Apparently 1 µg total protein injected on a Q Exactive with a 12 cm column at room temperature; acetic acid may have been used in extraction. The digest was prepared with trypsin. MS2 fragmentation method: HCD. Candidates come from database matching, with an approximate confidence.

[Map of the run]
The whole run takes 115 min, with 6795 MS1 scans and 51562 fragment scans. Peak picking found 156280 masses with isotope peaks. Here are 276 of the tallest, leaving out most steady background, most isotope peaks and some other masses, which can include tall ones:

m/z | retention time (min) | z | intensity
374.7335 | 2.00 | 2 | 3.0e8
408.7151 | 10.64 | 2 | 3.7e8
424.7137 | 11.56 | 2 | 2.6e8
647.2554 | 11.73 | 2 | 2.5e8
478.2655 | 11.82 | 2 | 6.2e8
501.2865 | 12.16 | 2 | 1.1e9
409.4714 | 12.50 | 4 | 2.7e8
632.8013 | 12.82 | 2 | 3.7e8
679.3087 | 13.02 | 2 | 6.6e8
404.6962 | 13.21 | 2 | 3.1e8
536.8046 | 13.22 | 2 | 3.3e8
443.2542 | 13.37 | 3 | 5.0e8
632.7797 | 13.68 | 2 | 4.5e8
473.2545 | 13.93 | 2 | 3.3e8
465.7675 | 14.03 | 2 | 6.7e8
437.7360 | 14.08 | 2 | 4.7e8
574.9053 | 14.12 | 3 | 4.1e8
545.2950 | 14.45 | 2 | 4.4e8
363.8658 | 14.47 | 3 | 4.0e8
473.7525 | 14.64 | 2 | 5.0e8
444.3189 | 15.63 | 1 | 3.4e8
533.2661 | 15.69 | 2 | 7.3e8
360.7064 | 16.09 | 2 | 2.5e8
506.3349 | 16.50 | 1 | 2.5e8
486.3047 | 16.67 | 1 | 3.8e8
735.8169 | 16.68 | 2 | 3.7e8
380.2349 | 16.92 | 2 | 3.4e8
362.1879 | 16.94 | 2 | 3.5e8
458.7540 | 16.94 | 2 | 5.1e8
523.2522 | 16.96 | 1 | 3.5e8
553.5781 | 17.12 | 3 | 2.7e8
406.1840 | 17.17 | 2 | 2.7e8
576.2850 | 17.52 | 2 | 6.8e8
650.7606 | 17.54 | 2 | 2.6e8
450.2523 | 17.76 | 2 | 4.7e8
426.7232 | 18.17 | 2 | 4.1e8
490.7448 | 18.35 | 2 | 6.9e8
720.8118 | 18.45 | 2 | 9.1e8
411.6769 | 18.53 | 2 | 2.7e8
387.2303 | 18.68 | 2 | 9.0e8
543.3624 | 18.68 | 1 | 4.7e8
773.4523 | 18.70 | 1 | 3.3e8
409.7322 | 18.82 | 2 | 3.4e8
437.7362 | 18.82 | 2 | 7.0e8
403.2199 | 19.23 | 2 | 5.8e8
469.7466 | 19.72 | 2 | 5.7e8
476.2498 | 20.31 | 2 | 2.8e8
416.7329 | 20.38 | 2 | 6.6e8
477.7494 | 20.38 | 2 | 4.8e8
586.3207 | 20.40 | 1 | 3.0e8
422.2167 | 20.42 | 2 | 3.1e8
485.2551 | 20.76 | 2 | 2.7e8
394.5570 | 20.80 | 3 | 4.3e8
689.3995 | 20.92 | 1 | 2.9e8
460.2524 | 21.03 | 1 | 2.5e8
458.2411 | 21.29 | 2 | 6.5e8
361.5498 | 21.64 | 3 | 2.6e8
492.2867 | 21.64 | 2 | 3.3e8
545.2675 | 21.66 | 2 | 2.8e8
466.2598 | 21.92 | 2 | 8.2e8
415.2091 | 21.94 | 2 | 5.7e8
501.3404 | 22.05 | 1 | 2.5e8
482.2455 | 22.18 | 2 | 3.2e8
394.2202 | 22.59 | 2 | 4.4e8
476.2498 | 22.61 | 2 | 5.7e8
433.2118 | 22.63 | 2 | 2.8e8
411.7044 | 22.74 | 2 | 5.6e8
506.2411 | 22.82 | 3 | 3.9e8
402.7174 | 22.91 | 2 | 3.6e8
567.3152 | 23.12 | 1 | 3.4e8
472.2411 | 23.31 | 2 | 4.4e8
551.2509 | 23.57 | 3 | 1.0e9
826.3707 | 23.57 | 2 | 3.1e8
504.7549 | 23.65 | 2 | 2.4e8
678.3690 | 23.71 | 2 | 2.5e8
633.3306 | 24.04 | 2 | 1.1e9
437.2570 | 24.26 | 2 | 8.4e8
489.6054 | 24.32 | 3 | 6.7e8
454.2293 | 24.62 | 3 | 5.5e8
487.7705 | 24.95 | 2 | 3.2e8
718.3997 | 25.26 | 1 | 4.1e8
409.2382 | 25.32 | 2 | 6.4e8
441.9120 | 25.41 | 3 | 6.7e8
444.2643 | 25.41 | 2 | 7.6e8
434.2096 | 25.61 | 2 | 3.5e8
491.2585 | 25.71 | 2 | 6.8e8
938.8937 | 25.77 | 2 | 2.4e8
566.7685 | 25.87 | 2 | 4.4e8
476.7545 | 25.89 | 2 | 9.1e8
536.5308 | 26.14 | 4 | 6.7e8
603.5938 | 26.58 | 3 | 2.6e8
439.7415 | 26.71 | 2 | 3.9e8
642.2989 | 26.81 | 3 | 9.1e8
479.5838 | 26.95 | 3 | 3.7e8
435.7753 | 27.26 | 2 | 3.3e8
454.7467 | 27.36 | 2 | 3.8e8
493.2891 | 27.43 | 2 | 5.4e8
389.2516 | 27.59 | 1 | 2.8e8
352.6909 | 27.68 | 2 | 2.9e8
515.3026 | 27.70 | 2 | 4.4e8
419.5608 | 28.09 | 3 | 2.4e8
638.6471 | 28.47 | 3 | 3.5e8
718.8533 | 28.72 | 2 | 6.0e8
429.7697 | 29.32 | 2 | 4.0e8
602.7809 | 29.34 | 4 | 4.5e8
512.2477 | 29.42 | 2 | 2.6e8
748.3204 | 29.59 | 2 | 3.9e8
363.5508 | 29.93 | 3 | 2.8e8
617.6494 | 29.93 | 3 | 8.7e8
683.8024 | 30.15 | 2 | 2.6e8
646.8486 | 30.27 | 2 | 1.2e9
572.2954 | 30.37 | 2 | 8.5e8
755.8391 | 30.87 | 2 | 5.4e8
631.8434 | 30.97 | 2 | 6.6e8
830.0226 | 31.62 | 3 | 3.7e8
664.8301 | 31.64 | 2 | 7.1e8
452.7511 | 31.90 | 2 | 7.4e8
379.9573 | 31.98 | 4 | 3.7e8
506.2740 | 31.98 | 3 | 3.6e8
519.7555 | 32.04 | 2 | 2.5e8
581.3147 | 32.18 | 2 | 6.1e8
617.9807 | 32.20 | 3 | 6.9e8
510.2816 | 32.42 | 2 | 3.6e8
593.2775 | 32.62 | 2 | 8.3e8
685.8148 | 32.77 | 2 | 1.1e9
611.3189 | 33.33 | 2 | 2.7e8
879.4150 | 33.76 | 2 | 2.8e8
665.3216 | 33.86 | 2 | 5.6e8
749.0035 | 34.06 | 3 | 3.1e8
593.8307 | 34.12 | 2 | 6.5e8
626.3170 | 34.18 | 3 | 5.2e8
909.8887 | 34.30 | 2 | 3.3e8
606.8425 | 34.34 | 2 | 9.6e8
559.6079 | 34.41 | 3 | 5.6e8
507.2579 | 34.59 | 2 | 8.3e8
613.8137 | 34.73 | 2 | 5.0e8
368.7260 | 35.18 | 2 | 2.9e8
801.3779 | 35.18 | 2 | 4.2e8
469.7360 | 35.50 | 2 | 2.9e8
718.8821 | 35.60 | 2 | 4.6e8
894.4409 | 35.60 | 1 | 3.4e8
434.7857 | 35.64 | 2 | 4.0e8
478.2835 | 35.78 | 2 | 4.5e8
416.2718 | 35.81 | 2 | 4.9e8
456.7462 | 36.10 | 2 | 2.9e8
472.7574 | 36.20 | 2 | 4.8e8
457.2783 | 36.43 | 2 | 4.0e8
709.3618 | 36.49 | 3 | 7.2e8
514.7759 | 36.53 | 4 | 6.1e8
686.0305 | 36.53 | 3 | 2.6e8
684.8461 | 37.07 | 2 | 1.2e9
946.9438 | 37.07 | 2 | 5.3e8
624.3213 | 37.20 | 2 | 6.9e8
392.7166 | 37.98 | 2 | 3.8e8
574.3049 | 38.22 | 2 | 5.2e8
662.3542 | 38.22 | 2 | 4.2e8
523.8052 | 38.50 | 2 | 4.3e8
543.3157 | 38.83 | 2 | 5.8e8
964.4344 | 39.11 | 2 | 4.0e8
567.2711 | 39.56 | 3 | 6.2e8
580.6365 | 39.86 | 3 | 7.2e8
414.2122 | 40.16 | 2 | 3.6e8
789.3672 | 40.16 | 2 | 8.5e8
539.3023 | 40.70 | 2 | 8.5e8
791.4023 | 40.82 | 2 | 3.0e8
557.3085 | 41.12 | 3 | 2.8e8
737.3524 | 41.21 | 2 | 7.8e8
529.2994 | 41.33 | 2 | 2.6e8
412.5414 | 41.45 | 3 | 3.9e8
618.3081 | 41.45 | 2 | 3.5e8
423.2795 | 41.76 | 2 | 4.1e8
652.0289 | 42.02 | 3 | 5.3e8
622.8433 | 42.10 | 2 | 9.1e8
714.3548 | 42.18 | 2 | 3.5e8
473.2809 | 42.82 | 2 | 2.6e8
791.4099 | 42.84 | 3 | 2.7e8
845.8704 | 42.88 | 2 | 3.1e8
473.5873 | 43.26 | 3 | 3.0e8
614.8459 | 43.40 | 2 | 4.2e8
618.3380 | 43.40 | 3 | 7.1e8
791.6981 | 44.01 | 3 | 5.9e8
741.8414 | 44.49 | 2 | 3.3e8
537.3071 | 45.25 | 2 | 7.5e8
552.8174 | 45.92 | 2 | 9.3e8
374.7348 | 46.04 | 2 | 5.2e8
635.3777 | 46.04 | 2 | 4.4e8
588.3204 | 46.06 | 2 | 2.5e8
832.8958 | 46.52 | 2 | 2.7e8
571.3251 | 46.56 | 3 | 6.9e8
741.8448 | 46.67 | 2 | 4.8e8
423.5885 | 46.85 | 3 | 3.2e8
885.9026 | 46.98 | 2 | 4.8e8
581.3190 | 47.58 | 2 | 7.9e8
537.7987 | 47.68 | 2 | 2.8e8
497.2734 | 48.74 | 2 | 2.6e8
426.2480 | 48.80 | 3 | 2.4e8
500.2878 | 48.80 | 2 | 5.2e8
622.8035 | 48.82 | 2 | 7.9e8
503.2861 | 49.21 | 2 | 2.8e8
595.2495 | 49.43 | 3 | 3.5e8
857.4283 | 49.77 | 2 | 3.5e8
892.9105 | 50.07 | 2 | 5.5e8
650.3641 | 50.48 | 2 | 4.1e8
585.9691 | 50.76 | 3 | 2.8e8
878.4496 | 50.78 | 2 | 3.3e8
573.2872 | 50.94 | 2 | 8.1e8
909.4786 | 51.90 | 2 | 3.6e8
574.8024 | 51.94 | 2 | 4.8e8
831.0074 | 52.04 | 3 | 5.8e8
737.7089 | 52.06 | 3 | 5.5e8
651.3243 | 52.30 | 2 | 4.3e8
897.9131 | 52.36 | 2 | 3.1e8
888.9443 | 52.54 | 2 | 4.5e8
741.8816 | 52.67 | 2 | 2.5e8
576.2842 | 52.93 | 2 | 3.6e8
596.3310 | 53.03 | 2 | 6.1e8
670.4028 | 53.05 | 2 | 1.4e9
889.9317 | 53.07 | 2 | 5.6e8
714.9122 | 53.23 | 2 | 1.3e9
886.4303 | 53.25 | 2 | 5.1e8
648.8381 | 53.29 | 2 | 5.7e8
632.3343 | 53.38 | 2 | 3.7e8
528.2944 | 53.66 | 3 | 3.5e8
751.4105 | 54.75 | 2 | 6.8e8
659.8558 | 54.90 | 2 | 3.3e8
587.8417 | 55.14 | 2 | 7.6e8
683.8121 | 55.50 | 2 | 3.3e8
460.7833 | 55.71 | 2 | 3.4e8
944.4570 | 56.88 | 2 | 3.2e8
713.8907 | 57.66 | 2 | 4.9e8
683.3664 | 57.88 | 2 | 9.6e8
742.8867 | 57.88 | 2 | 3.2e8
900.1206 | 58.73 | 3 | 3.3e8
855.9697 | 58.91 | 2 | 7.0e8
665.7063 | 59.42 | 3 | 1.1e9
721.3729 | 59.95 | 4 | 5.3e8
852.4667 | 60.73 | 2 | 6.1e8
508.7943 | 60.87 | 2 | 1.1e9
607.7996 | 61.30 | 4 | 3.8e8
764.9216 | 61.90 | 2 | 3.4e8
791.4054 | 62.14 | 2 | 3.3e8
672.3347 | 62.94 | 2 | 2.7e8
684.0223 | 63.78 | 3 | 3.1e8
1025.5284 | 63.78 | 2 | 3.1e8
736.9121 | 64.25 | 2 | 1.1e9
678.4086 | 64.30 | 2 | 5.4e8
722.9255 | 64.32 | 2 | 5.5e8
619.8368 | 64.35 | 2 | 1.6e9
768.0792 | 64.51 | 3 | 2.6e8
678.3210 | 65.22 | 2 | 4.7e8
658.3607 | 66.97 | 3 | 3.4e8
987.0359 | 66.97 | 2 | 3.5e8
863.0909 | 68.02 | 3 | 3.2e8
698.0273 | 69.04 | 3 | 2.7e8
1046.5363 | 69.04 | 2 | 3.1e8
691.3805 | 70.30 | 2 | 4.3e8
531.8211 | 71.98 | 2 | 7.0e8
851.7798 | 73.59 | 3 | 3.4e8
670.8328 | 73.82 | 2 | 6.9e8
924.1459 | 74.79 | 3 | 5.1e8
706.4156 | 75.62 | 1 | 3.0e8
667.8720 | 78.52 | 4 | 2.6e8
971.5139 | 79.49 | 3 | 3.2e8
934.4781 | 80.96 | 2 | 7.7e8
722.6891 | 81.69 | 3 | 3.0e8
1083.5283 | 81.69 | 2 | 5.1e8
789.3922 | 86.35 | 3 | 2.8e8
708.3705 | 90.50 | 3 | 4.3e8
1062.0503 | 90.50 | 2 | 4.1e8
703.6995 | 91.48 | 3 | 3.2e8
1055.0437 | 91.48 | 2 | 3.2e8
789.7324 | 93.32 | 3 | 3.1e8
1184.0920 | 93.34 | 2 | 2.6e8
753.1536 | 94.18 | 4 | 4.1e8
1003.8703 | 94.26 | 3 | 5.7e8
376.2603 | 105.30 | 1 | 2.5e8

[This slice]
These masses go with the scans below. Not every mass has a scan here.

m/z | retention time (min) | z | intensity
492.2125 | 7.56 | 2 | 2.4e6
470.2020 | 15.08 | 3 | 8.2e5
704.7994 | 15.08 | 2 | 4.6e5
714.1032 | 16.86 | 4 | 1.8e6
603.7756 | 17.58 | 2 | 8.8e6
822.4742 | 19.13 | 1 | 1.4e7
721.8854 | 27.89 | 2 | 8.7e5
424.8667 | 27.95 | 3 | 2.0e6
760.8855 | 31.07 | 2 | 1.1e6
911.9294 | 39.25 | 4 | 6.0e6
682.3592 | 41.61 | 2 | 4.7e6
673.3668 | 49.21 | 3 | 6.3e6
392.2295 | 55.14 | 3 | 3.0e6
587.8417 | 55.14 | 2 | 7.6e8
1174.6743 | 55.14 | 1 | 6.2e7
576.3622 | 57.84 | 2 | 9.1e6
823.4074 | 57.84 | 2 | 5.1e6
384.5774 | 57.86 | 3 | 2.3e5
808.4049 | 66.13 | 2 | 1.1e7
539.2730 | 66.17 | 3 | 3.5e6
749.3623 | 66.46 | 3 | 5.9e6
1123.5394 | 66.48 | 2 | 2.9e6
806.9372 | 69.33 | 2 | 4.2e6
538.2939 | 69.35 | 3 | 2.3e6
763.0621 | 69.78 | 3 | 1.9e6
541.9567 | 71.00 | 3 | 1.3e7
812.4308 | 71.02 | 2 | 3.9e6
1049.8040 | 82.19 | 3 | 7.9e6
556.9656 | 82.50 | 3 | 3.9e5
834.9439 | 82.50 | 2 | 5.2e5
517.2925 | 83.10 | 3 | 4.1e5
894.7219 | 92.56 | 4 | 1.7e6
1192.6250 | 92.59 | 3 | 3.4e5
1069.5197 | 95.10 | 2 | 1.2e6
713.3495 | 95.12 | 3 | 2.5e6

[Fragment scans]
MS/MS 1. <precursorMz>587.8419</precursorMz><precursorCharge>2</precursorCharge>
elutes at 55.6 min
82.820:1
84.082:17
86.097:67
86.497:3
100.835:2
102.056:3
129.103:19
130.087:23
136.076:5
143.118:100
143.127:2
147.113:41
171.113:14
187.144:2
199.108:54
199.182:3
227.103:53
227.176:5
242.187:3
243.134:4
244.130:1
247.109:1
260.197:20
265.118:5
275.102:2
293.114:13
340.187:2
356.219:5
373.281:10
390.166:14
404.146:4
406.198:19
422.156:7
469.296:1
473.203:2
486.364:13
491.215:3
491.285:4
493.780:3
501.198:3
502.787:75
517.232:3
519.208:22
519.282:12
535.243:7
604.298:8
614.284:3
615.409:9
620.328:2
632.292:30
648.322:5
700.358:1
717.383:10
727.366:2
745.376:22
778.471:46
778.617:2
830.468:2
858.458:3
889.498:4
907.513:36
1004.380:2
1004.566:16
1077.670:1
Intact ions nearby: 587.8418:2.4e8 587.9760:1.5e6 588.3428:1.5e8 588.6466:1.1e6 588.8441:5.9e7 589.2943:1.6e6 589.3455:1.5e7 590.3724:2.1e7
Likeliest peptide: GIPEYELLIK (almost certain)
Assignments: 84.082 is imm K-NH3; 86.097 is imm L/I; 102.056 is imm E; 129.103 is y1-H2O; 130.087 is y1-NH3; 136.076 is imm Y; 143.118 is a2; 147.113 is y1; 171.113 is b2; 199.108 is int. PE-CO; 199.182 is int. LL-CO; 227.103 is int. PE; 227.176 is int. LL; 242.187 is y2-H2O; 243.134 is int. EL; 260.197 is y2; 265.118 is int. EY-CO; 275.102 is int. EY-H2O; 293.114 is int. EY; 340.187 is int. IPE; 356.219 is int. ELL; 373.281 is y3; 390.166 is int. PEY; 404.146 is int. EYE-H2O; 406.198 is int. YEL; 422.156 is int. EYE; 486.364 is y4; 493.780 is y8-H2O 2+; 502.787 is y8 2+; 519.208 is int. PEYE; 519.282 is int. YELL; 535.243 is int. EYEL; 615.409 is y5; 632.292 is int. PEYEL; 745.376 is int. PEYELL; 778.471 is y6; 889.498 is y7-H2O; 907.513 is y7; 1004.566 is y8

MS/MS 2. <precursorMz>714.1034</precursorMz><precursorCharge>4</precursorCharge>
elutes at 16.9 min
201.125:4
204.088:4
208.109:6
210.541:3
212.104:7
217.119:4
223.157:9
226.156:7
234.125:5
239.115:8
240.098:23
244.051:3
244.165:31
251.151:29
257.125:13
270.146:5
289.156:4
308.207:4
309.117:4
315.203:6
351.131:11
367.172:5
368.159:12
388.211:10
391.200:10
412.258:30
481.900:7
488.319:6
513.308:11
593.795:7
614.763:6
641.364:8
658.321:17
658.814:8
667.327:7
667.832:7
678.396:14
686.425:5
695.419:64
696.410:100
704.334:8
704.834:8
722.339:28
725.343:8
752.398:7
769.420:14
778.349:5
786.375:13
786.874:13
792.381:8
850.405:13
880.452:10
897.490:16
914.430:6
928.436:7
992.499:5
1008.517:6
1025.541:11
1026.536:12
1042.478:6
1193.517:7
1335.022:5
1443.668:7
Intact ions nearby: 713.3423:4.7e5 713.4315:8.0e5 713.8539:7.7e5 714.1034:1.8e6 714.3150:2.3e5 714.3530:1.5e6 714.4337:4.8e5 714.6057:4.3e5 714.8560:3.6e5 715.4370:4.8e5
Likeliest peptide: LHHQFEHLGSEQQQQQQQQTPAPK isolated at M+1 (almost certain)
Assignments: 223.157 is a2; 226.156 is y2-H2O; 244.165 is y2; 251.151 is b2; 257.125 is int. QQ; 270.146 is int. TPA; 315.203 is y3; 388.211 is b3; 412.258 is y4; 481.900 is b12 3+; 513.308 is y5; 593.795 is b10 2+; 641.364 is y6; 658.321 is b11 2+; 722.339 is b12 2+; 752.398 is y7-NH3; 769.420 is y7; 786.375 is b13 2+; 786.874 is b13 2+ isotope; 792.381 is b6; 850.405 is b14 2+; 880.452 is y8-NH3; 897.490 is y8; 914.430 is b15 2+; 1008.517 is y9-NH3; 1025.541 is y9; 1026.536 is y9 isotope; 1042.478 is b17 2+; 1443.668 is b12

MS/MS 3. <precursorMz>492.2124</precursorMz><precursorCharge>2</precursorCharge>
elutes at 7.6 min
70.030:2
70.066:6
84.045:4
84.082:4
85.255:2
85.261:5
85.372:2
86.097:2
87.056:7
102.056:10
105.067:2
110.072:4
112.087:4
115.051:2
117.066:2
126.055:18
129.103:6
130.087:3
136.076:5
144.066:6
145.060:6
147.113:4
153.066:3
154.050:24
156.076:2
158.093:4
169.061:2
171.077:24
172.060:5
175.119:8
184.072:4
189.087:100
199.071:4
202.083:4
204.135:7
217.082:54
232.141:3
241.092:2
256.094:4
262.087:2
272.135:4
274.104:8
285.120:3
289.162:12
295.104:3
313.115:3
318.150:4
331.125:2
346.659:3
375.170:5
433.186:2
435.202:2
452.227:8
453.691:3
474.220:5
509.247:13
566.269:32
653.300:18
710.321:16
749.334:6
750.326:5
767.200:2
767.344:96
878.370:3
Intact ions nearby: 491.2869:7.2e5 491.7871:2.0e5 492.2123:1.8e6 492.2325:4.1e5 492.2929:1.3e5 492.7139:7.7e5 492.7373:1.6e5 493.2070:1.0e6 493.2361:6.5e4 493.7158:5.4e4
Likeliest peptide: SEGGSGGYGGR (almost certain)
Assignments: 84.045 is imm E-H2O; 87.056 is int. GG-CO; 102.056 is imm E; 112.087 is imm R-NH3; 115.051 is int. GG; 117.066 is int. GS-CO; 136.076 is imm Y; 145.060 is int. GS; 158.093 is y1-NH3; 175.119 is y1; 184.072 is int. GGS-H2O; 189.087 is a2; 199.071 is b2-H2O; 202.083 is int. GGS; 217.082 is b2; 232.141 is y2; 256.094 is b3-H2O; 272.135 is y3-NH3; 274.104 is b3; 289.162 is y3; 313.115 is b4-H2O; 318.150 is y7-H2O 2+; 331.125 is b4; 346.659 is y8-H2O 2+; 375.170 is y9-H2O 2+; 435.202 is y4-NH3; 452.227 is y4; 509.247 is y5; 566.269 is y6; 653.300 is y7; 710.321 is y8; 749.334 is y9-H2O; 767.344 is y9; 878.370 is y10-H2O

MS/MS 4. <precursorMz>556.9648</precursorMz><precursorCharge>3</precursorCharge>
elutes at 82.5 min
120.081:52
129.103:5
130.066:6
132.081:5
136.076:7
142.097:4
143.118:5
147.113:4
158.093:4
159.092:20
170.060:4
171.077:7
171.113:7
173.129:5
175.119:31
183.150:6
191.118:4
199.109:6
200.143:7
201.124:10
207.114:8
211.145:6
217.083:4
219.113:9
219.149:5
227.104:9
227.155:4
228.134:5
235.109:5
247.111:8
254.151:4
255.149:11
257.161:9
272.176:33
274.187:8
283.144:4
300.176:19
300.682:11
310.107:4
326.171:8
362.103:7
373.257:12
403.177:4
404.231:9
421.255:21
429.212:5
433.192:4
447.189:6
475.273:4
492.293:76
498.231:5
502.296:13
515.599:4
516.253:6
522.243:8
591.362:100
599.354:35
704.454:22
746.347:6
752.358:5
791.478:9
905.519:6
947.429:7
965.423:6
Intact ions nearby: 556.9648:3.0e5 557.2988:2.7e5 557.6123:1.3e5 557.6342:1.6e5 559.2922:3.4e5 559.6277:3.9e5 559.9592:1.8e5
Likeliest peptide: WIESFTNSLVAFVR (almost certain)
Assignments: 120.081 is imm F; 143.118 is int. VA-CO; 158.093 is y1-NH3; 159.092 is imm W; 171.113 is int. VA; 173.129 is int. SL-CO; 175.119 is y1; 191.118 is int. AF-CO; 201.124 is int. SL; 207.114 is int. SF-CO; 217.083 is int. ES; 219.113 is int. AF; 235.109 is int. SF; 257.161 is y2-NH3; 272.176 is a2; 274.187 is y2; 404.231 is y3-NH3; 421.255 is y3; 429.212 is b3; 492.293 is y4; 498.231 is b4-H2O; 591.362 is y5; 746.347 is b6-H2O; 791.478 is y7; 905.519 is y8; 947.429 is b8-H2O

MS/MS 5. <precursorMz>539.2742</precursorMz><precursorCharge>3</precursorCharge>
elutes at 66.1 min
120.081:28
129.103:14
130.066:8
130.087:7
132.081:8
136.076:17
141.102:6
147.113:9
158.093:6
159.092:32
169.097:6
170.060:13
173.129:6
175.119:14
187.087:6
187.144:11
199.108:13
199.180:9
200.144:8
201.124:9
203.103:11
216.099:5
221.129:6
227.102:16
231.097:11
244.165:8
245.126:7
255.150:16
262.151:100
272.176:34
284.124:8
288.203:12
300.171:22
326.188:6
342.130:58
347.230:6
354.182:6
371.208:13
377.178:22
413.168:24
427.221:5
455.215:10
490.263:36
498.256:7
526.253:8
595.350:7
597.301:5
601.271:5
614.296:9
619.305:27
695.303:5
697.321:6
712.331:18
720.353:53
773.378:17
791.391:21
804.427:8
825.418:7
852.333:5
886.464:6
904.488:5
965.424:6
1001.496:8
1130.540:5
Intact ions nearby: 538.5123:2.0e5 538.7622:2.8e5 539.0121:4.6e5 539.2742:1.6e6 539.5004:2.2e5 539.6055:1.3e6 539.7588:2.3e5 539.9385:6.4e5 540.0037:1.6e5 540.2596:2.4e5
Likeliest peptide: WLAPEDLATELDSR (almost certain)
Assignments: 141.102 is int. AP-CO; 158.093 is y1-NH3; 159.092 is imm W; 169.097 is int. AP; 175.119 is y1; 199.108 is int. PE-CO; 203.103 is int. TE-CO; 227.102 is int. PE; 231.097 is int. TE; 245.126 is y2-NH3; 262.151 is y2; 272.176 is a2; 300.171 is b2; 342.130 is int. PED; 371.208 is b3; 377.178 is y3; 413.168 is int. APED; 455.215 is int. PEDL; 490.263 is y4; 526.253 is int. PEDLA; 597.301 is b5; 614.296 is y11-H2O 2+; 619.305 is y5; 712.331 is b6; 720.353 is y6; 773.378 is y7-H2O; 791.391 is y7; 825.418 is b7; 886.464 is y8-H2O; 1001.496 is y9-H2O; 1130.540 is y10-H2O

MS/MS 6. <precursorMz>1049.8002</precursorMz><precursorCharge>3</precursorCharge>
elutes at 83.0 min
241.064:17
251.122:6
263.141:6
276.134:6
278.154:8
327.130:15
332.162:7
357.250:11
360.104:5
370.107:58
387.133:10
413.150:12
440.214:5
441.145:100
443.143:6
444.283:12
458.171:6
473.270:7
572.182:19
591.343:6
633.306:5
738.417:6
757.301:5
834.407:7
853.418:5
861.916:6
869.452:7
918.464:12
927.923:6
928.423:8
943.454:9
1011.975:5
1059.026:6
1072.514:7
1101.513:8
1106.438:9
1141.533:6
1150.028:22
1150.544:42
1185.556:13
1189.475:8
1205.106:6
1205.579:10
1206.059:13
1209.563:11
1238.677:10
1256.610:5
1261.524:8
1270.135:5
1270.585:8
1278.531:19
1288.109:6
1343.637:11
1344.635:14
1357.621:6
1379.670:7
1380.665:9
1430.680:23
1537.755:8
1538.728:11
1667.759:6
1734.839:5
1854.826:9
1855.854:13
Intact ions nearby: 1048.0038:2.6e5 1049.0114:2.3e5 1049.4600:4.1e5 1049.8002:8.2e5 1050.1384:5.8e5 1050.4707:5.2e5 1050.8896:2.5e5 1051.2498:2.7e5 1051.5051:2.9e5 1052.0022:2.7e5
Likeliest peptide: DEDIFHSFDTAPDNLSSADNSMFFSPLK (highly likely)
Assignments: 357.250 is y3; 360.104 is b3; 444.283 is y4; 591.343 is y5; 738.417 is y6; 757.301 is b6; 869.452 is y7; 1106.438 is b9; 1185.556 is y10; 1189.475 is b10-H2O; 1256.610 is y11; 1278.531 is b11; 1343.637 is y12; 1344.635 is y12 isotope; 1430.680 is y13

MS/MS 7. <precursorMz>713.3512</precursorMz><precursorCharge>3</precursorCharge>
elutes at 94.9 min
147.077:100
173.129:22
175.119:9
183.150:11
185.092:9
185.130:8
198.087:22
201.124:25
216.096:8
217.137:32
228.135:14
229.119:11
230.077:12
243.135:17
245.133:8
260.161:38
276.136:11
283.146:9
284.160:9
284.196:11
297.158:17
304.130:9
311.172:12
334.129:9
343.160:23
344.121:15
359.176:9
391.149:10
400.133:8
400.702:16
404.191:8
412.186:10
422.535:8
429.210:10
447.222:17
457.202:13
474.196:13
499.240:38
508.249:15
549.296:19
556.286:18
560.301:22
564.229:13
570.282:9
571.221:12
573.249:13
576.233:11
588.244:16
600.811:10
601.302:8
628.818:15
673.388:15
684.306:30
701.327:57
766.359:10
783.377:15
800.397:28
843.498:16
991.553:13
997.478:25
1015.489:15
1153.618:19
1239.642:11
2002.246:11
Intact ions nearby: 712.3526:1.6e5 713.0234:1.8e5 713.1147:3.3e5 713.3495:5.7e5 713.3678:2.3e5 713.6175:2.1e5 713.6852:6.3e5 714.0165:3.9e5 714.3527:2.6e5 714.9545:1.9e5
Likeliest peptide: MLNDNIVQSLAGMMATTSLQ (almost certain)
Assignments: 147.077 is y1; 173.129 is int. SL-CO; 185.130 is int. LA; 198.087 is int. QS-H2O; 201.124 is int. SL; 216.096 is int. QS; 217.137 is a2; 228.135 is int. LN; 230.077 is int. ND; 243.135 is y2-NH3; 245.133 is b2; 260.161 is y2; 304.130 is int. MAT; 343.160 is int. LND; 344.121 is int. NDN; 359.176 is b3; 391.149 is int. AGMM; 457.202 is int. LNDN; 474.196 is b4; 549.296 is y5; 571.221 is b5-NH3; 588.244 is b5; 684.306 is b6-NH3; 701.327 is b6; 783.377 is b7-NH3; 800.397 is b7; 997.478 is b9-H2O; 1015.489 is b9

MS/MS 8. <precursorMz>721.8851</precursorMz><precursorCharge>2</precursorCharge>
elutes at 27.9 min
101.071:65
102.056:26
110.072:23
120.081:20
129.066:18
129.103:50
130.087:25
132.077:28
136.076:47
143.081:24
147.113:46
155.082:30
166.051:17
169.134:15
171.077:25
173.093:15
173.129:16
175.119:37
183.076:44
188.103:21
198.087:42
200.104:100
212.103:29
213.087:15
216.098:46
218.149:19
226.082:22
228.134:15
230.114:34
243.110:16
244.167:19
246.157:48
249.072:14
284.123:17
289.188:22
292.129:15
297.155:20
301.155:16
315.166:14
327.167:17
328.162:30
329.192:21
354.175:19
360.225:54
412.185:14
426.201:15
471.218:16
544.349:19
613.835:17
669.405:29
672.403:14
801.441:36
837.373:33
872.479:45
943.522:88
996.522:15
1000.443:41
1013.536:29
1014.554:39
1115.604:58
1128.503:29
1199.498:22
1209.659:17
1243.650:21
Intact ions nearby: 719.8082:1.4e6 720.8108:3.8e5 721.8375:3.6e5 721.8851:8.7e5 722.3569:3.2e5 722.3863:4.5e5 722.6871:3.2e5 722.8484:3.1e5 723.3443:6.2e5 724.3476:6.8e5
Likeliest peptide: AQQTAAAEQAIAAAK (almost certain)
Assignments: 101.071 is imm Q; 102.056 is imm E; 129.103 is y1-H2O; 130.087 is y1-NH3; 147.113 is y1; 183.076 is b2-NH3; 200.104 is b2; 218.149 is y2; 289.188 is y3; 315.166 is int. TAAA; 328.162 is b3; 360.225 is y4; 412.185 is b4-NH3; 544.349 is y6; 672.403 is y7; 801.441 is y8; 872.479 is y9; 943.522 is y10; 1014.554 is y11; 1115.604 is y12; 1243.650 is y13

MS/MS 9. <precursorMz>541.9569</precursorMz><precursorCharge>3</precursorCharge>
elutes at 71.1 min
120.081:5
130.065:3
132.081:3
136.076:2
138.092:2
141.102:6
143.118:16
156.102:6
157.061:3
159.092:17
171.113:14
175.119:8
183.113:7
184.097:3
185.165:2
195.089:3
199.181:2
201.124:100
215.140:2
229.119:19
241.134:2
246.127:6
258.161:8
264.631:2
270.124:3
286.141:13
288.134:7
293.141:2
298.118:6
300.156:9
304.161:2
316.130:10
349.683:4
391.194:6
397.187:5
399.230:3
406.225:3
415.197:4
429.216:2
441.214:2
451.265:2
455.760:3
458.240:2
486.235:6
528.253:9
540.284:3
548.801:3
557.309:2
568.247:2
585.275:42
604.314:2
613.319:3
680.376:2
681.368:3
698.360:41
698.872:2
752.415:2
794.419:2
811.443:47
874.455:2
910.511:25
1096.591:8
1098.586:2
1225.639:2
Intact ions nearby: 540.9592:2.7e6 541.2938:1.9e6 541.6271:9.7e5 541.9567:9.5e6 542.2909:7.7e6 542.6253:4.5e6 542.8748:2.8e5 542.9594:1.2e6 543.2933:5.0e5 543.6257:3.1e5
Likeliest peptide: DLGLEWVILGHSER (almost certain)
Assignments: 143.118 is int. LG-CO; 159.092 is imm W; 171.113 is int. LG; 175.119 is y1; 195.089 is int. GH; 201.124 is a2; 229.119 is b2; 264.631 is y4 2+; 286.141 is b3; 288.134 is int. EW-CO; 293.141 is y5 2+; 298.118 is int. EW-H2O; 300.156 is int. GLE; 304.161 is y2; 316.130 is int. EW; 349.683 is y6 2+; 391.194 is y3; 397.187 is int. EWV-H2O; 406.225 is y7 2+; 415.197 is int. EWV; 429.216 is int. LEW; 455.760 is y8 2+; 486.235 is int. GLEW; 528.253 is y4; 540.284 is y9-NH3 2+; 548.801 is y9 2+; 568.247 is y5-NH3; 585.275 is y5; 604.314 is y10-H2O 2+; 613.319 is y10 2+; 698.360 is y6; 794.419 is y7-NH3; 811.443 is y7; 910.511 is y8; 1225.639 is y10

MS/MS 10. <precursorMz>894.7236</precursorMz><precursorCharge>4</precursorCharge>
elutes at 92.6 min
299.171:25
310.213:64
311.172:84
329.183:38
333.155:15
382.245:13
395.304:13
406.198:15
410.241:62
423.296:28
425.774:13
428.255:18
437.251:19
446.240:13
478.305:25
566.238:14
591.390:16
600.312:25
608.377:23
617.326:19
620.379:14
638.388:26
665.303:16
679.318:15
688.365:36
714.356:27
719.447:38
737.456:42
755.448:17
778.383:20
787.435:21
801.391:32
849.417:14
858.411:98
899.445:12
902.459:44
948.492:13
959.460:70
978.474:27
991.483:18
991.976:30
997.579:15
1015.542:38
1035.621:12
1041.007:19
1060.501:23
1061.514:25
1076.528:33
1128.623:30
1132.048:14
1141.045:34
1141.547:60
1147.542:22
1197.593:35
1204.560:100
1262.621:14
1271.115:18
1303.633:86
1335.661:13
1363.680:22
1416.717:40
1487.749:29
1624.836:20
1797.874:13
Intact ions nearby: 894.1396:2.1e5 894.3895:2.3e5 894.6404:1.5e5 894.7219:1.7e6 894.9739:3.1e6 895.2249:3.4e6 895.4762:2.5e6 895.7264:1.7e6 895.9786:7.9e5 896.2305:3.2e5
Likeliest peptide: IQSVPLVIGQFLEAVDQNHAIVGSTTGSNYYVR (almost certain)
Assignments: 299.171 is int. IGQ; 310.213 is int. VPL; 311.172 is b3-H2O; 329.183 is b3; 333.155 is int. GQF; 410.241 is b4-H2O; 423.296 is int. PLVI; 428.255 is b4; 437.251 is y3; 446.240 is int. IGQF; 600.312 is y4; 608.377 is int. PLVIGQ; 620.379 is b6-H2O; 638.388 is b6; 714.356 is y5; 719.447 is b7-H2O; 737.456 is b7; 801.391 is y6; 858.411 is y7; 959.460 is y8; 991.483 is y18 2+; 1035.621 is b10; 1041.007 is y19 2+; 1060.501 is y9; 1076.528 is y20 2+; 1128.623 is b21-NH3 2+; 1132.048 is y21-H2O 2+; 1141.045 is y21 2+; 1141.547 is y21 2+ isotope; 1147.542 is y10; 1197.593 is y22 2+; 1204.560 is y11; 1262.621 is y23-NH3 2+; 1271.115 is y23 2+; 1303.633 is y12; 1363.680 is y25 2+; 1416.717 is y13; 1487.749 is y14

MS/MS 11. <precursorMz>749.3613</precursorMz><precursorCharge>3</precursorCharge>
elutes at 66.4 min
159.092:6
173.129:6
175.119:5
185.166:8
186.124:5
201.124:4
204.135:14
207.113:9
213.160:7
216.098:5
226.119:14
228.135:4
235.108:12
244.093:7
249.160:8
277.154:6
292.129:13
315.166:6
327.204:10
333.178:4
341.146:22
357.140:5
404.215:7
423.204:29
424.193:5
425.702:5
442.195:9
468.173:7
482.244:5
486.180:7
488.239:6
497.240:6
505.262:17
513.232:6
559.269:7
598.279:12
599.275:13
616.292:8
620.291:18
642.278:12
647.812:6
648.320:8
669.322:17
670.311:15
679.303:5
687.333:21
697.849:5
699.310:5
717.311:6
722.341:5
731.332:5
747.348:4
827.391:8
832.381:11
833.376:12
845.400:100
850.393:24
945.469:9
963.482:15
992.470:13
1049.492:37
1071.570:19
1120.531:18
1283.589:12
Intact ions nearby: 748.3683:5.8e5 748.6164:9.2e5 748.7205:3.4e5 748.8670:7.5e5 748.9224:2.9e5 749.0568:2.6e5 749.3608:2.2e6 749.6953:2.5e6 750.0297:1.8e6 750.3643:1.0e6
Likeliest peptide: QDSTALAYLYAGFPQDTAEGK (almost certain)
Assignments: 186.124 is y2-H2O; 204.135 is y2; 207.113 is int. AY-CO; 216.098 is a2; 226.119 is int. PQ; 235.108 is int. AY; 244.093 is b2; 249.160 is int. YL-CO; 277.154 is int. YL; 292.129 is int. YAG; 315.166 is y3-H2O; 333.178 is y3; 341.146 is int. PQD; 404.215 is y4; 423.204 is y8 2+; 442.195 is int. PQDT; 486.180 is b5-NH3; 488.239 is y5-NH3; 505.262 is y5; 513.232 is int. PQDTA; 598.279 is b6-H2O; 599.275 is b6-NH3; 616.292 is b6; 620.291 is y6; 642.278 is int. PQDTAE; 669.322 is b7-H2O; 670.311 is b7-NH3; 687.333 is b7; 827.391 is y8-H2O; 832.381 is b8-H2O; 833.376 is b8-NH3; 845.400 is y8; 850.393 is b8; 945.469 is b9-H2O; 963.482 is b9; 992.470 is y9; 1049.492 is y10; 1120.531 is y11; 1283.589 is y12

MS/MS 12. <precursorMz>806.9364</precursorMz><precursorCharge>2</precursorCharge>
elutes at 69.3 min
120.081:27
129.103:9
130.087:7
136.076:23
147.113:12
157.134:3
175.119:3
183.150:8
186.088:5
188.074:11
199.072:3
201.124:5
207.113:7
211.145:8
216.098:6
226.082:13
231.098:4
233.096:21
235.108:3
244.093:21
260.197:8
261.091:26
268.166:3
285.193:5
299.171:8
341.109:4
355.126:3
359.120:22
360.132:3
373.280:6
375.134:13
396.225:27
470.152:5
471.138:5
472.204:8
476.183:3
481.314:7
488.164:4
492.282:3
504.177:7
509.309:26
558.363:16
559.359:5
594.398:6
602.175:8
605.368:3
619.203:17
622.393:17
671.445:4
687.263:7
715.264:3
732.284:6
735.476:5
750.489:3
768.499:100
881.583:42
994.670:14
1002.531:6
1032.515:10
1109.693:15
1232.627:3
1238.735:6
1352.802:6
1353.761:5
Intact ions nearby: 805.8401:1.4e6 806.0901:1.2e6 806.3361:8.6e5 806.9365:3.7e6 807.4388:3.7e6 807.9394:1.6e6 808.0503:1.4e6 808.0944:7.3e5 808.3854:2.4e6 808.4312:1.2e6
Likeliest peptide: MENEDILPLGQILK (almost certain)
Assignments: 129.103 is y1-H2O; 130.087 is y1-NH3; 147.113 is y1; 183.150 is int. LP-CO; 186.088 is int. GQ; 211.145 is int. LP; 216.098 is int. EN-CO; 226.082 is int. EN-H2O; 233.096 is a2; 244.093 is int. EN; 260.197 is y2; 261.091 is b2; 268.166 is int. PLG; 299.171 is int. LGQ; 341.109 is int. NED-H2O; 359.120 is int. NED; 373.280 is y3; 375.134 is b3; 396.225 is int. PLGQ; 472.204 is int. NEDI; 476.183 is a4; 488.164 is int. ENED; 504.177 is b4; 509.309 is int. PLGQI; 558.363 is y5; 602.175 is b5-NH3; 619.203 is b5; 622.393 is int. PLGQIL; 671.445 is y6; 715.264 is b6-NH3; 732.284 is b6; 768.499 is y7; 881.583 is y8; 994.670 is y9; 1109.693 is y10; 1238.735 is y11

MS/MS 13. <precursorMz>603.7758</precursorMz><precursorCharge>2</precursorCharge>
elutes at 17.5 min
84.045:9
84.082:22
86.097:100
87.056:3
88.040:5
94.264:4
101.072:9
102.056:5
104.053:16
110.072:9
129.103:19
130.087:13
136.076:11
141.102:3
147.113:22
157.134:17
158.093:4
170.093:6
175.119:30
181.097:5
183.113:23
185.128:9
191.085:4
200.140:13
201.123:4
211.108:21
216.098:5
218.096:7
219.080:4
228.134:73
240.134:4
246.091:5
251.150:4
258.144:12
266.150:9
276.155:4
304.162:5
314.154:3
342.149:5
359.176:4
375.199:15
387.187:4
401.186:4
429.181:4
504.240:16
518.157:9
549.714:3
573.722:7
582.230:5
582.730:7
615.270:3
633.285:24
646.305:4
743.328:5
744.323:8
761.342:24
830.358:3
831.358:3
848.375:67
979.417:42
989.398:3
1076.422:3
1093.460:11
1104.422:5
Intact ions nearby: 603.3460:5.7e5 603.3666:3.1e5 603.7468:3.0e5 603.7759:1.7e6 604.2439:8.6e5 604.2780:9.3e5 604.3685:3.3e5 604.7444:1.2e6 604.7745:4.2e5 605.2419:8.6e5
Likeliest peptide: LNMSQEEAER (almost certain)
Assignments: 84.045 is imm E-H2O; 86.097 is imm L/I; 87.056 is imm N; 101.072 is imm Q; 102.056 is imm E; 104.053 is imm M; 158.093 is y1-NH3; 175.119 is y1; 191.085 is int. MS-CO; 200.140 is a2; 211.108 is b2-NH3; 216.098 is int. SQ; 218.096 is int. NM-CO; 219.080 is int. MS; 228.134 is b2; 246.091 is int. NM; 304.162 is y2; 342.149 is b3-NH3; 359.176 is b3; 375.199 is y3; 429.181 is b4-NH3; 504.240 is y4; 615.270 is y5-H2O; 633.285 is y5; 743.328 is y6-H2O; 744.323 is y6-NH3; 761.342 is y6; 830.358 is y7-H2O; 848.375 is y7; 979.417 is y8; 1093.460 is y9

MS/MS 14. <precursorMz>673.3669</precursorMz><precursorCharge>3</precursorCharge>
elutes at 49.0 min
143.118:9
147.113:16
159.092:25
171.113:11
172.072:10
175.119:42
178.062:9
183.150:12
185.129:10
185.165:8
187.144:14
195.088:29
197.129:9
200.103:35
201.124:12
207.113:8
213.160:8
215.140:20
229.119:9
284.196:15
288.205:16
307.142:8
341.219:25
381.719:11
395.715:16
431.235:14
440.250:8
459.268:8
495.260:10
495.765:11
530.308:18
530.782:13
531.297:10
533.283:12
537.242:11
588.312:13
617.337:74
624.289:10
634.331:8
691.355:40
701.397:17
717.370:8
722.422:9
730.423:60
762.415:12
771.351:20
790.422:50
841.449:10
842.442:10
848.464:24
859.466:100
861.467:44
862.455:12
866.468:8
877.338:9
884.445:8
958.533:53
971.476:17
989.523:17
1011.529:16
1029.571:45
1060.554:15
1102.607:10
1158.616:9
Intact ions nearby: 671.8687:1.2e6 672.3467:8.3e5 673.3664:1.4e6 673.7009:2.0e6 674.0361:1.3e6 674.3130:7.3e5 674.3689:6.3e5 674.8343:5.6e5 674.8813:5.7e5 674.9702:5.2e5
Likeliest peptide: GHPIGATGVAQAVELSNQLR (almost certain)
Assignments: 143.118 is int. IG-CO; 171.113 is int. IG; 175.119 is y1; 195.088 is b2; 200.103 is int. AQ; 201.124 is int. LS; 229.119 is int. VE; 288.205 is y2; 395.715 is b9 2+; 431.235 is b10 2+; 440.250 is int. PIGAT; 495.260 is b11 2+; 495.765 is b11 2+ isotope; 530.308 is y4; 530.782 is b12 2+; 533.283 is b6; 617.337 is y5; 634.331 is b7; 691.355 is b8; 730.423 is y6; 790.422 is b9; 841.449 is y7-H2O; 842.442 is y7-NH3; 859.466 is y7; 861.467 is b10; 958.533 is y8; 989.523 is b11; 1029.571 is y9; 1060.554 is b12

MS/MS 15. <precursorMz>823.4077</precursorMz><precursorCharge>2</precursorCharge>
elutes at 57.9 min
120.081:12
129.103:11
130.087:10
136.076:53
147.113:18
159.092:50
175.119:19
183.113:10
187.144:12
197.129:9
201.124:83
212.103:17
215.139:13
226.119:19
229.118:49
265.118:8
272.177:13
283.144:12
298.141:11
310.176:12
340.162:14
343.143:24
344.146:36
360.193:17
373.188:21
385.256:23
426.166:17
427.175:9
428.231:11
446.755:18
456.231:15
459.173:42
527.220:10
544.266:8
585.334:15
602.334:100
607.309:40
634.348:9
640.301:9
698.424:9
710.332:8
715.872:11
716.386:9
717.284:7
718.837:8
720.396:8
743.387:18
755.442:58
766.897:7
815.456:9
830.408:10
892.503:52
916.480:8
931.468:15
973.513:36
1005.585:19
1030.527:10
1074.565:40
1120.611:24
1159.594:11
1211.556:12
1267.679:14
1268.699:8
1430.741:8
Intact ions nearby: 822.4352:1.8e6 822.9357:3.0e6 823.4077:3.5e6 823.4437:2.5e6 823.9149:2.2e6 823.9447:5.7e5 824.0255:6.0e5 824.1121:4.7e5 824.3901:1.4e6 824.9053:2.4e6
Likeliest peptide: DLDDLTGTNVPNMIK (almost certain)
Assignments: 129.103 is y1-H2O; 130.087 is y1-NH3; 147.113 is y1; 201.124 is a2; 229.118 is b2; 343.143 is int. PNM; 344.146 is b3; 456.231 is int. PNMI; 459.173 is b4; 602.334 is y5; 973.513 is y9; 1074.565 is y10
Likely interfering peptide: LTYFDIHGLAEPIR, 2+, precursor 822.94. Ions: 175.119 is y1; 215.139 is b2; 385.256 is y3; 585.334 is y5; 640.301 is b5; 698.424 is y6; 755.442 is y7; 892.503 is y8; 1005.585 is y9; 1120.611 is y10; 1267.679 is y11; 1430.741 is y12

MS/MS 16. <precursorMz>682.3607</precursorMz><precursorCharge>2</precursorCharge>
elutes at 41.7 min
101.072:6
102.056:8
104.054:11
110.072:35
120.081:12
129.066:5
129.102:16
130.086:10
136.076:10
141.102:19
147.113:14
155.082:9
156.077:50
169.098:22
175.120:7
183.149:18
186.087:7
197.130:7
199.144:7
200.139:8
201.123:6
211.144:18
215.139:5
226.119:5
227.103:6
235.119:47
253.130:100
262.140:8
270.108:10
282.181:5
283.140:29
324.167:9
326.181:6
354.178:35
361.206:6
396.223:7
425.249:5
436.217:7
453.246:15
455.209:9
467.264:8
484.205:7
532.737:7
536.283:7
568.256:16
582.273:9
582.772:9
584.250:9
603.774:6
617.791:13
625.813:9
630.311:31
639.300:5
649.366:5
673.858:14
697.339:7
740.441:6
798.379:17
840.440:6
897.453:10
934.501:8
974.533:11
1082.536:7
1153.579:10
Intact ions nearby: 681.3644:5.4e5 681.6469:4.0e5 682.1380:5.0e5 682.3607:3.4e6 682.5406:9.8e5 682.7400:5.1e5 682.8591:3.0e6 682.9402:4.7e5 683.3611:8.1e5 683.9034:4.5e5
Likeliest peptide: IPANAVTIEMAPH (almost certain)
Assignments: 102.056 is imm E; 104.054 is imm M; 110.072 is imm H; 141.102 is int. PA-CO; 156.077 is y1; 169.098 is int. PA; 183.149 is a2; 186.087 is int. AN; 197.130 is int. TI-H2O; 201.123 is int. VT; 211.144 is b2; 215.139 is int. TI; 235.119 is y2-H2O; 253.130 is y2; 282.181 is b3; 283.140 is int. PAN; 324.167 is y3; 354.178 is int. PANA; 396.223 is b4; 453.246 is int. PANAV; 455.209 is y4; 467.264 is b5; 584.250 is y5; 625.813 is y12 2+; 649.366 is b7-H2O; 697.339 is y6; 798.379 is y7; 897.453 is y8; 1082.536 is y10; 1153.579 is y11

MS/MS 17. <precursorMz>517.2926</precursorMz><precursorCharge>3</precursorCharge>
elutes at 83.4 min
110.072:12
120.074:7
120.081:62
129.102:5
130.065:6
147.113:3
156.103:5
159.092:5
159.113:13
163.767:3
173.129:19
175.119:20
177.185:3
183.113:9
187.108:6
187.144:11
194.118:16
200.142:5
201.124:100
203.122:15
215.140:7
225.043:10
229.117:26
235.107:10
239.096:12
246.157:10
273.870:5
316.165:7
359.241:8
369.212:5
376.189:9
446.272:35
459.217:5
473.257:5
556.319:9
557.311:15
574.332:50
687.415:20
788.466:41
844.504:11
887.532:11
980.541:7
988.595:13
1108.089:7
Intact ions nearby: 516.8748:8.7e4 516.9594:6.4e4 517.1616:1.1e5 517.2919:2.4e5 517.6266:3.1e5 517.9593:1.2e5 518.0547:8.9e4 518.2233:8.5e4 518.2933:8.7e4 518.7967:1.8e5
Likeliest peptide: DLFSVTVTLQSLAR (almost certain)
Assignments: 120.081 is imm F; 159.113 is int. SV-CO; 175.119 is y1; 187.108 is int. SV; 187.144 is int. TL-CO; 201.124 is a2; 215.140 is int. TL; 229.117 is b2; 235.107 is int. FS; 246.157 is y2; 359.241 is y3; 376.189 is b3; 446.272 is y4; 556.319 is y5-H2O; 557.311 is y5-NH3; 574.332 is y5; 687.415 is y6; 788.466 is y7; 887.532 is y8

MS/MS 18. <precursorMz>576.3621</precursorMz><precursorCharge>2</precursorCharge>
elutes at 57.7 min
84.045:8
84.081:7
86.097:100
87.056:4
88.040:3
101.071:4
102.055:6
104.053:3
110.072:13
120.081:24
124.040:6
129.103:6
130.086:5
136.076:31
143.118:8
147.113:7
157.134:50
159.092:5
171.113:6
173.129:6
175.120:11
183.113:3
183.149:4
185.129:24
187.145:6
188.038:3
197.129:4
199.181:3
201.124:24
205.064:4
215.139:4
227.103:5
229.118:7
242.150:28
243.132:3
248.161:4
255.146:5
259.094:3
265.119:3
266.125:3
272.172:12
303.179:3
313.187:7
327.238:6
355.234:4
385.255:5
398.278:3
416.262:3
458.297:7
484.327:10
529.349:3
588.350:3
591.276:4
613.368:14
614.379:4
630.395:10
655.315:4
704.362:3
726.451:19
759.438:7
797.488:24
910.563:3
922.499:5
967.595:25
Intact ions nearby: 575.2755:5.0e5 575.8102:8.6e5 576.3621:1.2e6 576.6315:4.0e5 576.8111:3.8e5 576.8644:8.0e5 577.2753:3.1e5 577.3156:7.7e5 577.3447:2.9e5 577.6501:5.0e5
Likeliest peptide: AIGLALEVIPR (almost certain)
Assignments: 84.045 is imm E-H2O; 86.097 is imm L/I; 102.055 is imm E; 143.118 is int. IG-CO; 157.134 is a2; 171.113 is int. IG; 175.120 is y1; 185.129 is b2; 201.124 is int. EV-CO; 215.139 is int. LE-CO; 229.118 is int. EV; 242.150 is b3; 243.132 is int. LE; 255.146 is y2-NH3; 272.172 is y2; 327.238 is a4; 355.234 is b4; 385.255 is y3; 484.327 is y4; 613.368 is y5; 726.451 is y6; 797.488 is y7; 967.595 is y9

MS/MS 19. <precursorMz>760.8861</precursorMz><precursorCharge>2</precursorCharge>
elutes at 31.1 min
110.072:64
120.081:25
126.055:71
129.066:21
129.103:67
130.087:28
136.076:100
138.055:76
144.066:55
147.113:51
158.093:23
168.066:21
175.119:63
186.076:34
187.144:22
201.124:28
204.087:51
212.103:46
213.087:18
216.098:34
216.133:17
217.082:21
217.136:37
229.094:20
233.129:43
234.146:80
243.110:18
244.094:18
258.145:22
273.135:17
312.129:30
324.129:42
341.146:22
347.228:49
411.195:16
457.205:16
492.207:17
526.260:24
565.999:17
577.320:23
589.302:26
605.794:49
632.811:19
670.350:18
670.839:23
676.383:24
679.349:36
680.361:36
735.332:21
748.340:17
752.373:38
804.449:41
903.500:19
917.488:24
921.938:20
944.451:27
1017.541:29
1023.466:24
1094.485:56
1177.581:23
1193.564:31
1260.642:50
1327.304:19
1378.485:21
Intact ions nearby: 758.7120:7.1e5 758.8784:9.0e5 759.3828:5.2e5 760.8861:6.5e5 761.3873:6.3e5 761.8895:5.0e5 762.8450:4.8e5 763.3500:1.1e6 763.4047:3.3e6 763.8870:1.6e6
Likeliest peptide: YPNENVQVTEISK (almost certain)
Assignments: 129.103 is y1-H2O; 130.087 is y1-NH3; 136.076 is imm Y; 147.113 is y1; 216.133 is y2-H2O; 233.129 is a2; 234.146 is y2; 243.110 is b2-H2O; 341.146 is int. PNE; 347.228 is y3; 457.205 is int. NENV; 577.320 is y5; 670.350 is y12-H2O 2+; 670.839 is y12-NH3 2+; 676.383 is y6; 679.349 is y12 2+; 752.373 is precursor-NH3 2+; 804.449 is y7; 903.500 is y8; 944.451 is b8; 1017.541 is y9; 1260.642 is y11

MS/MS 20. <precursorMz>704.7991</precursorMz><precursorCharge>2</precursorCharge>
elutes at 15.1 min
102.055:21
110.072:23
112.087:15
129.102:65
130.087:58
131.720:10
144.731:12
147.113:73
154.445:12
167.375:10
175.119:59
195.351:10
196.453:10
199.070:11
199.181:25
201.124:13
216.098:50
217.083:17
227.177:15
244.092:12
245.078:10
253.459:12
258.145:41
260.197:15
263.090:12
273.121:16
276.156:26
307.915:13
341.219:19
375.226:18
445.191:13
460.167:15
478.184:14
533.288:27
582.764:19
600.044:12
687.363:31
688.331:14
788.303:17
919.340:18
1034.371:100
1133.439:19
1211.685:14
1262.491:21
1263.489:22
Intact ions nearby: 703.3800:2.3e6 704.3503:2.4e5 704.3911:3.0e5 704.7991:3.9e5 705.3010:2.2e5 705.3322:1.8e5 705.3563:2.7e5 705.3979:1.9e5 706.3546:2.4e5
Likeliest peptide: DEEREEMDVEK (almost certain)
Assignments: 102.055 is imm E; 112.087 is imm R-NH3; 129.102 is y1-H2O; 130.087 is y1-NH3; 147.113 is y1; 217.083 is a2; 245.078 is b2; 258.145 is y2-H2O; 276.156 is y2; 375.226 is y3; 582.764 is y9 2+; 788.303 is b6; 919.340 is b7; 1034.371 is b8; 1133.439 is b9; 1262.491 is b10; 1263.489 is b10 isotope

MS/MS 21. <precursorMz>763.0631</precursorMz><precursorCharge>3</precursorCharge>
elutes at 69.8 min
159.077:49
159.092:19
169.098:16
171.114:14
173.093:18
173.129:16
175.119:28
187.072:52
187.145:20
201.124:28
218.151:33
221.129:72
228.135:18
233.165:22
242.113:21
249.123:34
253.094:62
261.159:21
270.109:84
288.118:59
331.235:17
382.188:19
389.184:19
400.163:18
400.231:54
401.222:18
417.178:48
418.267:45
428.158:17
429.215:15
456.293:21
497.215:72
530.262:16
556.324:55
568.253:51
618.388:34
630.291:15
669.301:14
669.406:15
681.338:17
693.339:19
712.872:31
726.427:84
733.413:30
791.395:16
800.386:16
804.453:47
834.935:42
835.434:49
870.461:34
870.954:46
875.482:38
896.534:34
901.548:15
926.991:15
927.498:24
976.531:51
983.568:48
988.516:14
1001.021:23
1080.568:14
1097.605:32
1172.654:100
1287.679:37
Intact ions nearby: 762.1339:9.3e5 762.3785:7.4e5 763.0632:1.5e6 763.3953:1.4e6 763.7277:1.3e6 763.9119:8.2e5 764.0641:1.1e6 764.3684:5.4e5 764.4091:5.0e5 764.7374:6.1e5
Likeliest peptide: DATFLAPFHDPVTAADSISLAK (almost certain)
Assignments: 159.077 is a2; 169.098 is int. AP; 173.093 is int. AT; 187.072 is b2; 201.124 is y2-NH3; 218.151 is y2; 221.129 is int. TF-CO; 233.165 is int. FL-CO; 249.123 is int. TF; 253.094 is int. HD; 261.159 is int. FL; 270.109 is b3-H2O; 288.118 is b3; 331.235 is y3; 382.188 is int. PFH; 400.163 is int. FHD; 417.178 is b4-H2O; 418.267 is y4; 497.215 is int. PFHD; 530.262 is b5-H2O; 618.388 is y6; 693.339 is int. PFHDPV; 712.872 is y14 2+; 733.413 is y7; 804.453 is y8; 834.935 is y16 2+; 835.434 is y16 2+ isotope; 870.461 is y17 2+; 870.954 is y17 2+ isotope; 875.482 is y9; 926.991 is y18 2+; 927.498 is y18 2+ isotope; 976.531 is y10; 1172.654 is y12; 1287.679 is y13

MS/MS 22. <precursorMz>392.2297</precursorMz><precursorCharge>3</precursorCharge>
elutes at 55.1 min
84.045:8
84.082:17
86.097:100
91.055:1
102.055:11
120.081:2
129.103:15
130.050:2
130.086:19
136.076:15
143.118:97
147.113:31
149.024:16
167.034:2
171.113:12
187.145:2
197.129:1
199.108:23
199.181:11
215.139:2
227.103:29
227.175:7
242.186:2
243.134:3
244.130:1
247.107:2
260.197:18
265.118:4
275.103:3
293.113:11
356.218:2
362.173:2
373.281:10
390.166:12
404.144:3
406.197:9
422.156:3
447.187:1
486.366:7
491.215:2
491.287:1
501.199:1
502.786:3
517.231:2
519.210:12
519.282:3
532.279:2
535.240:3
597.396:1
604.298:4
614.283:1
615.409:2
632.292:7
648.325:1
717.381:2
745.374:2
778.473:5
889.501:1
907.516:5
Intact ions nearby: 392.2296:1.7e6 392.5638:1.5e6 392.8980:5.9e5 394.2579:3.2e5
Same neutral mass as scan 1, in a different charge state and at about the same time. The peaks in common include that scan's y1, y2, y3, y4, y5, y6, y7 and y8 2+.
Likeliest peptide: GIPEYELLIK (almost certain)
Assignments: 84.045 is imm E-H2O; 84.082 is imm K-NH3; 86.097 is imm L/I; 102.055 is imm E; 129.103 is y1-H2O; 130.086 is y1-NH3; 136.076 is imm Y; 143.118 is a2; 147.113 is y1; 171.113 is b2; 187.145 is y3 2+; 199.108 is int. PE-CO; 199.181 is int. LL-CO; 215.139 is int. EL-CO; 227.103 is int. PE; 227.175 is int. LL; 242.186 is y2-H2O; 243.134 is int. EL; 260.197 is y2; 265.118 is int. EY-CO; 275.103 is int. EY-H2O; 293.113 is int. EY; 356.218 is int. ELL; 373.281 is y3; 390.166 is int. PEY; 404.144 is int. EYE-H2O; 406.197 is int. YEL; 422.156 is int. EYE; 486.366 is y4; 502.786 is y8 2+; 519.210 is int. PEYE; 519.282 is int. YELL; 535.240 is int. EYEL; 597.396 is y5-H2O; 615.409 is y5; 632.292 is int. PEYEL; 745.374 is int. PEYELL; 778.473 is y6; 889.501 is y7-H2O; 907.516 is y7

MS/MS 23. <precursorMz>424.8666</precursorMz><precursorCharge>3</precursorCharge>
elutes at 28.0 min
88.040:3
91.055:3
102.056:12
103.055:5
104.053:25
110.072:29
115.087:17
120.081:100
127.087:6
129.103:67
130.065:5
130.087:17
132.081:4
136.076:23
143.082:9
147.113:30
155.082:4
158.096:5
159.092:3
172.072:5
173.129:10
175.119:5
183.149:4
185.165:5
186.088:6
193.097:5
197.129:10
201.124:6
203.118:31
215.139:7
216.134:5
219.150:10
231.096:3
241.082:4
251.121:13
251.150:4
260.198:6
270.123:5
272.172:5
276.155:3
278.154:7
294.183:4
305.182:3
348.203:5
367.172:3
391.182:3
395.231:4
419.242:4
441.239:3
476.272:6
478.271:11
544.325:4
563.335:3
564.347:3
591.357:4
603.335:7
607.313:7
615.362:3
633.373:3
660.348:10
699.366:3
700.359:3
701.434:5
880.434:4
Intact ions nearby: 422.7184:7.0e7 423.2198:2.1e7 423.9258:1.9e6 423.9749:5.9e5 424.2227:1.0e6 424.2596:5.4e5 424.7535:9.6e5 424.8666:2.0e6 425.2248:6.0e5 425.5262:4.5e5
Likeliest peptide: FMNGYGAHTFK (almost certain)
Assignments: 104.053 is imm M; 110.072 is imm H; 120.081 is imm F; 129.103 is y1-H2O; 130.087 is y1-NH3; 136.076 is imm Y; 147.113 is y1; 172.072 is int. NG; 251.121 is a2; 294.183 is y2; 367.172 is int. GAHT; 395.231 is y3; 603.335 is y5; 660.348 is y6; 880.434 is y8

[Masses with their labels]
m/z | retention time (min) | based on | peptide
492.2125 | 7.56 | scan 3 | SEGGSGGYGGR
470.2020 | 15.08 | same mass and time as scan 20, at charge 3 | DEEREEMDVEK
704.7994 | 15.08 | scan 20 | DEEREEMDVEK
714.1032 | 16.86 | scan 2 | LHHQFEHLGSEQQQQQQQQTPAPK isolated at M+1
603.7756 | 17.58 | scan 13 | LNMSQEEAER
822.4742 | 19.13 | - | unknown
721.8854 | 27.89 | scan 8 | AQQTAAAEQAIAAAK
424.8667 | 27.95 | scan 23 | FMNGYGAHTFK
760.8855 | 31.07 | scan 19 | YPNENVQVTEISK
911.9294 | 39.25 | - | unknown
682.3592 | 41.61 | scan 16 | IPANAVTIEMAPH
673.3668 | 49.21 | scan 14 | GHPIGATGVAQAVELSNQLR
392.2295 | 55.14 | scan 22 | GIPEYELLIK
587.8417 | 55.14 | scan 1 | GIPEYELLIK
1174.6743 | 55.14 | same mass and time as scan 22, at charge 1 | GIPEYELLIK
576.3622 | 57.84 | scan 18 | AIGLALEVIPR
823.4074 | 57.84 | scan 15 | DLDDLTGTNVPNMIK
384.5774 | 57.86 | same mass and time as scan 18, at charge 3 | AIGLALEVIPR
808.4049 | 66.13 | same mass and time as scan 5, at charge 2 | WLAPEDLATELDSR
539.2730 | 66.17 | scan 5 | WLAPEDLATELDSR
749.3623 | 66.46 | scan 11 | QDSTALAYLYAGFPQDTAEGK
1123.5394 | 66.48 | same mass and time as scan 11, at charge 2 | QDSTALAYLYAGFPQDTAEGK
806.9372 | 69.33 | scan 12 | MENEDILPLGQILK
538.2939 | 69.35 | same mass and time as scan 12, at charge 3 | MENEDILPLGQILK
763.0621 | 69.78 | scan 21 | DATFLAPFHDPVTAADSISLAK
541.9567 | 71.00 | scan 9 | DLGLEWVILGHSER
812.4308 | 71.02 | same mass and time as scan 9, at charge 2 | DLGLEWVILGHSER
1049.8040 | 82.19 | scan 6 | DEDIFHSFDTAPDNLSSADNSMFFSPLK
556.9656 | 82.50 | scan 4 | WIESFTNSLVAFVR
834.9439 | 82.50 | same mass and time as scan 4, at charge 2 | WIESFTNSLVAFVR
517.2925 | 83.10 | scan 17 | DLFSVTVTLQSLAR
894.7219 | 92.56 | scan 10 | IQSVPLVIGQFLEAVDQNHAIVGSTTGSNYYVR
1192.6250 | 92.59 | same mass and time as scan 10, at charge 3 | IQSVPLVIGQFLEAVDQNHAIVGSTTGSNYYVR
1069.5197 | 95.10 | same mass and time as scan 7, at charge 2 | MLNDNIVQSLAGMMATTSLQ
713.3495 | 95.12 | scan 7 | MLNDNIVQSLAGMMATTSLQ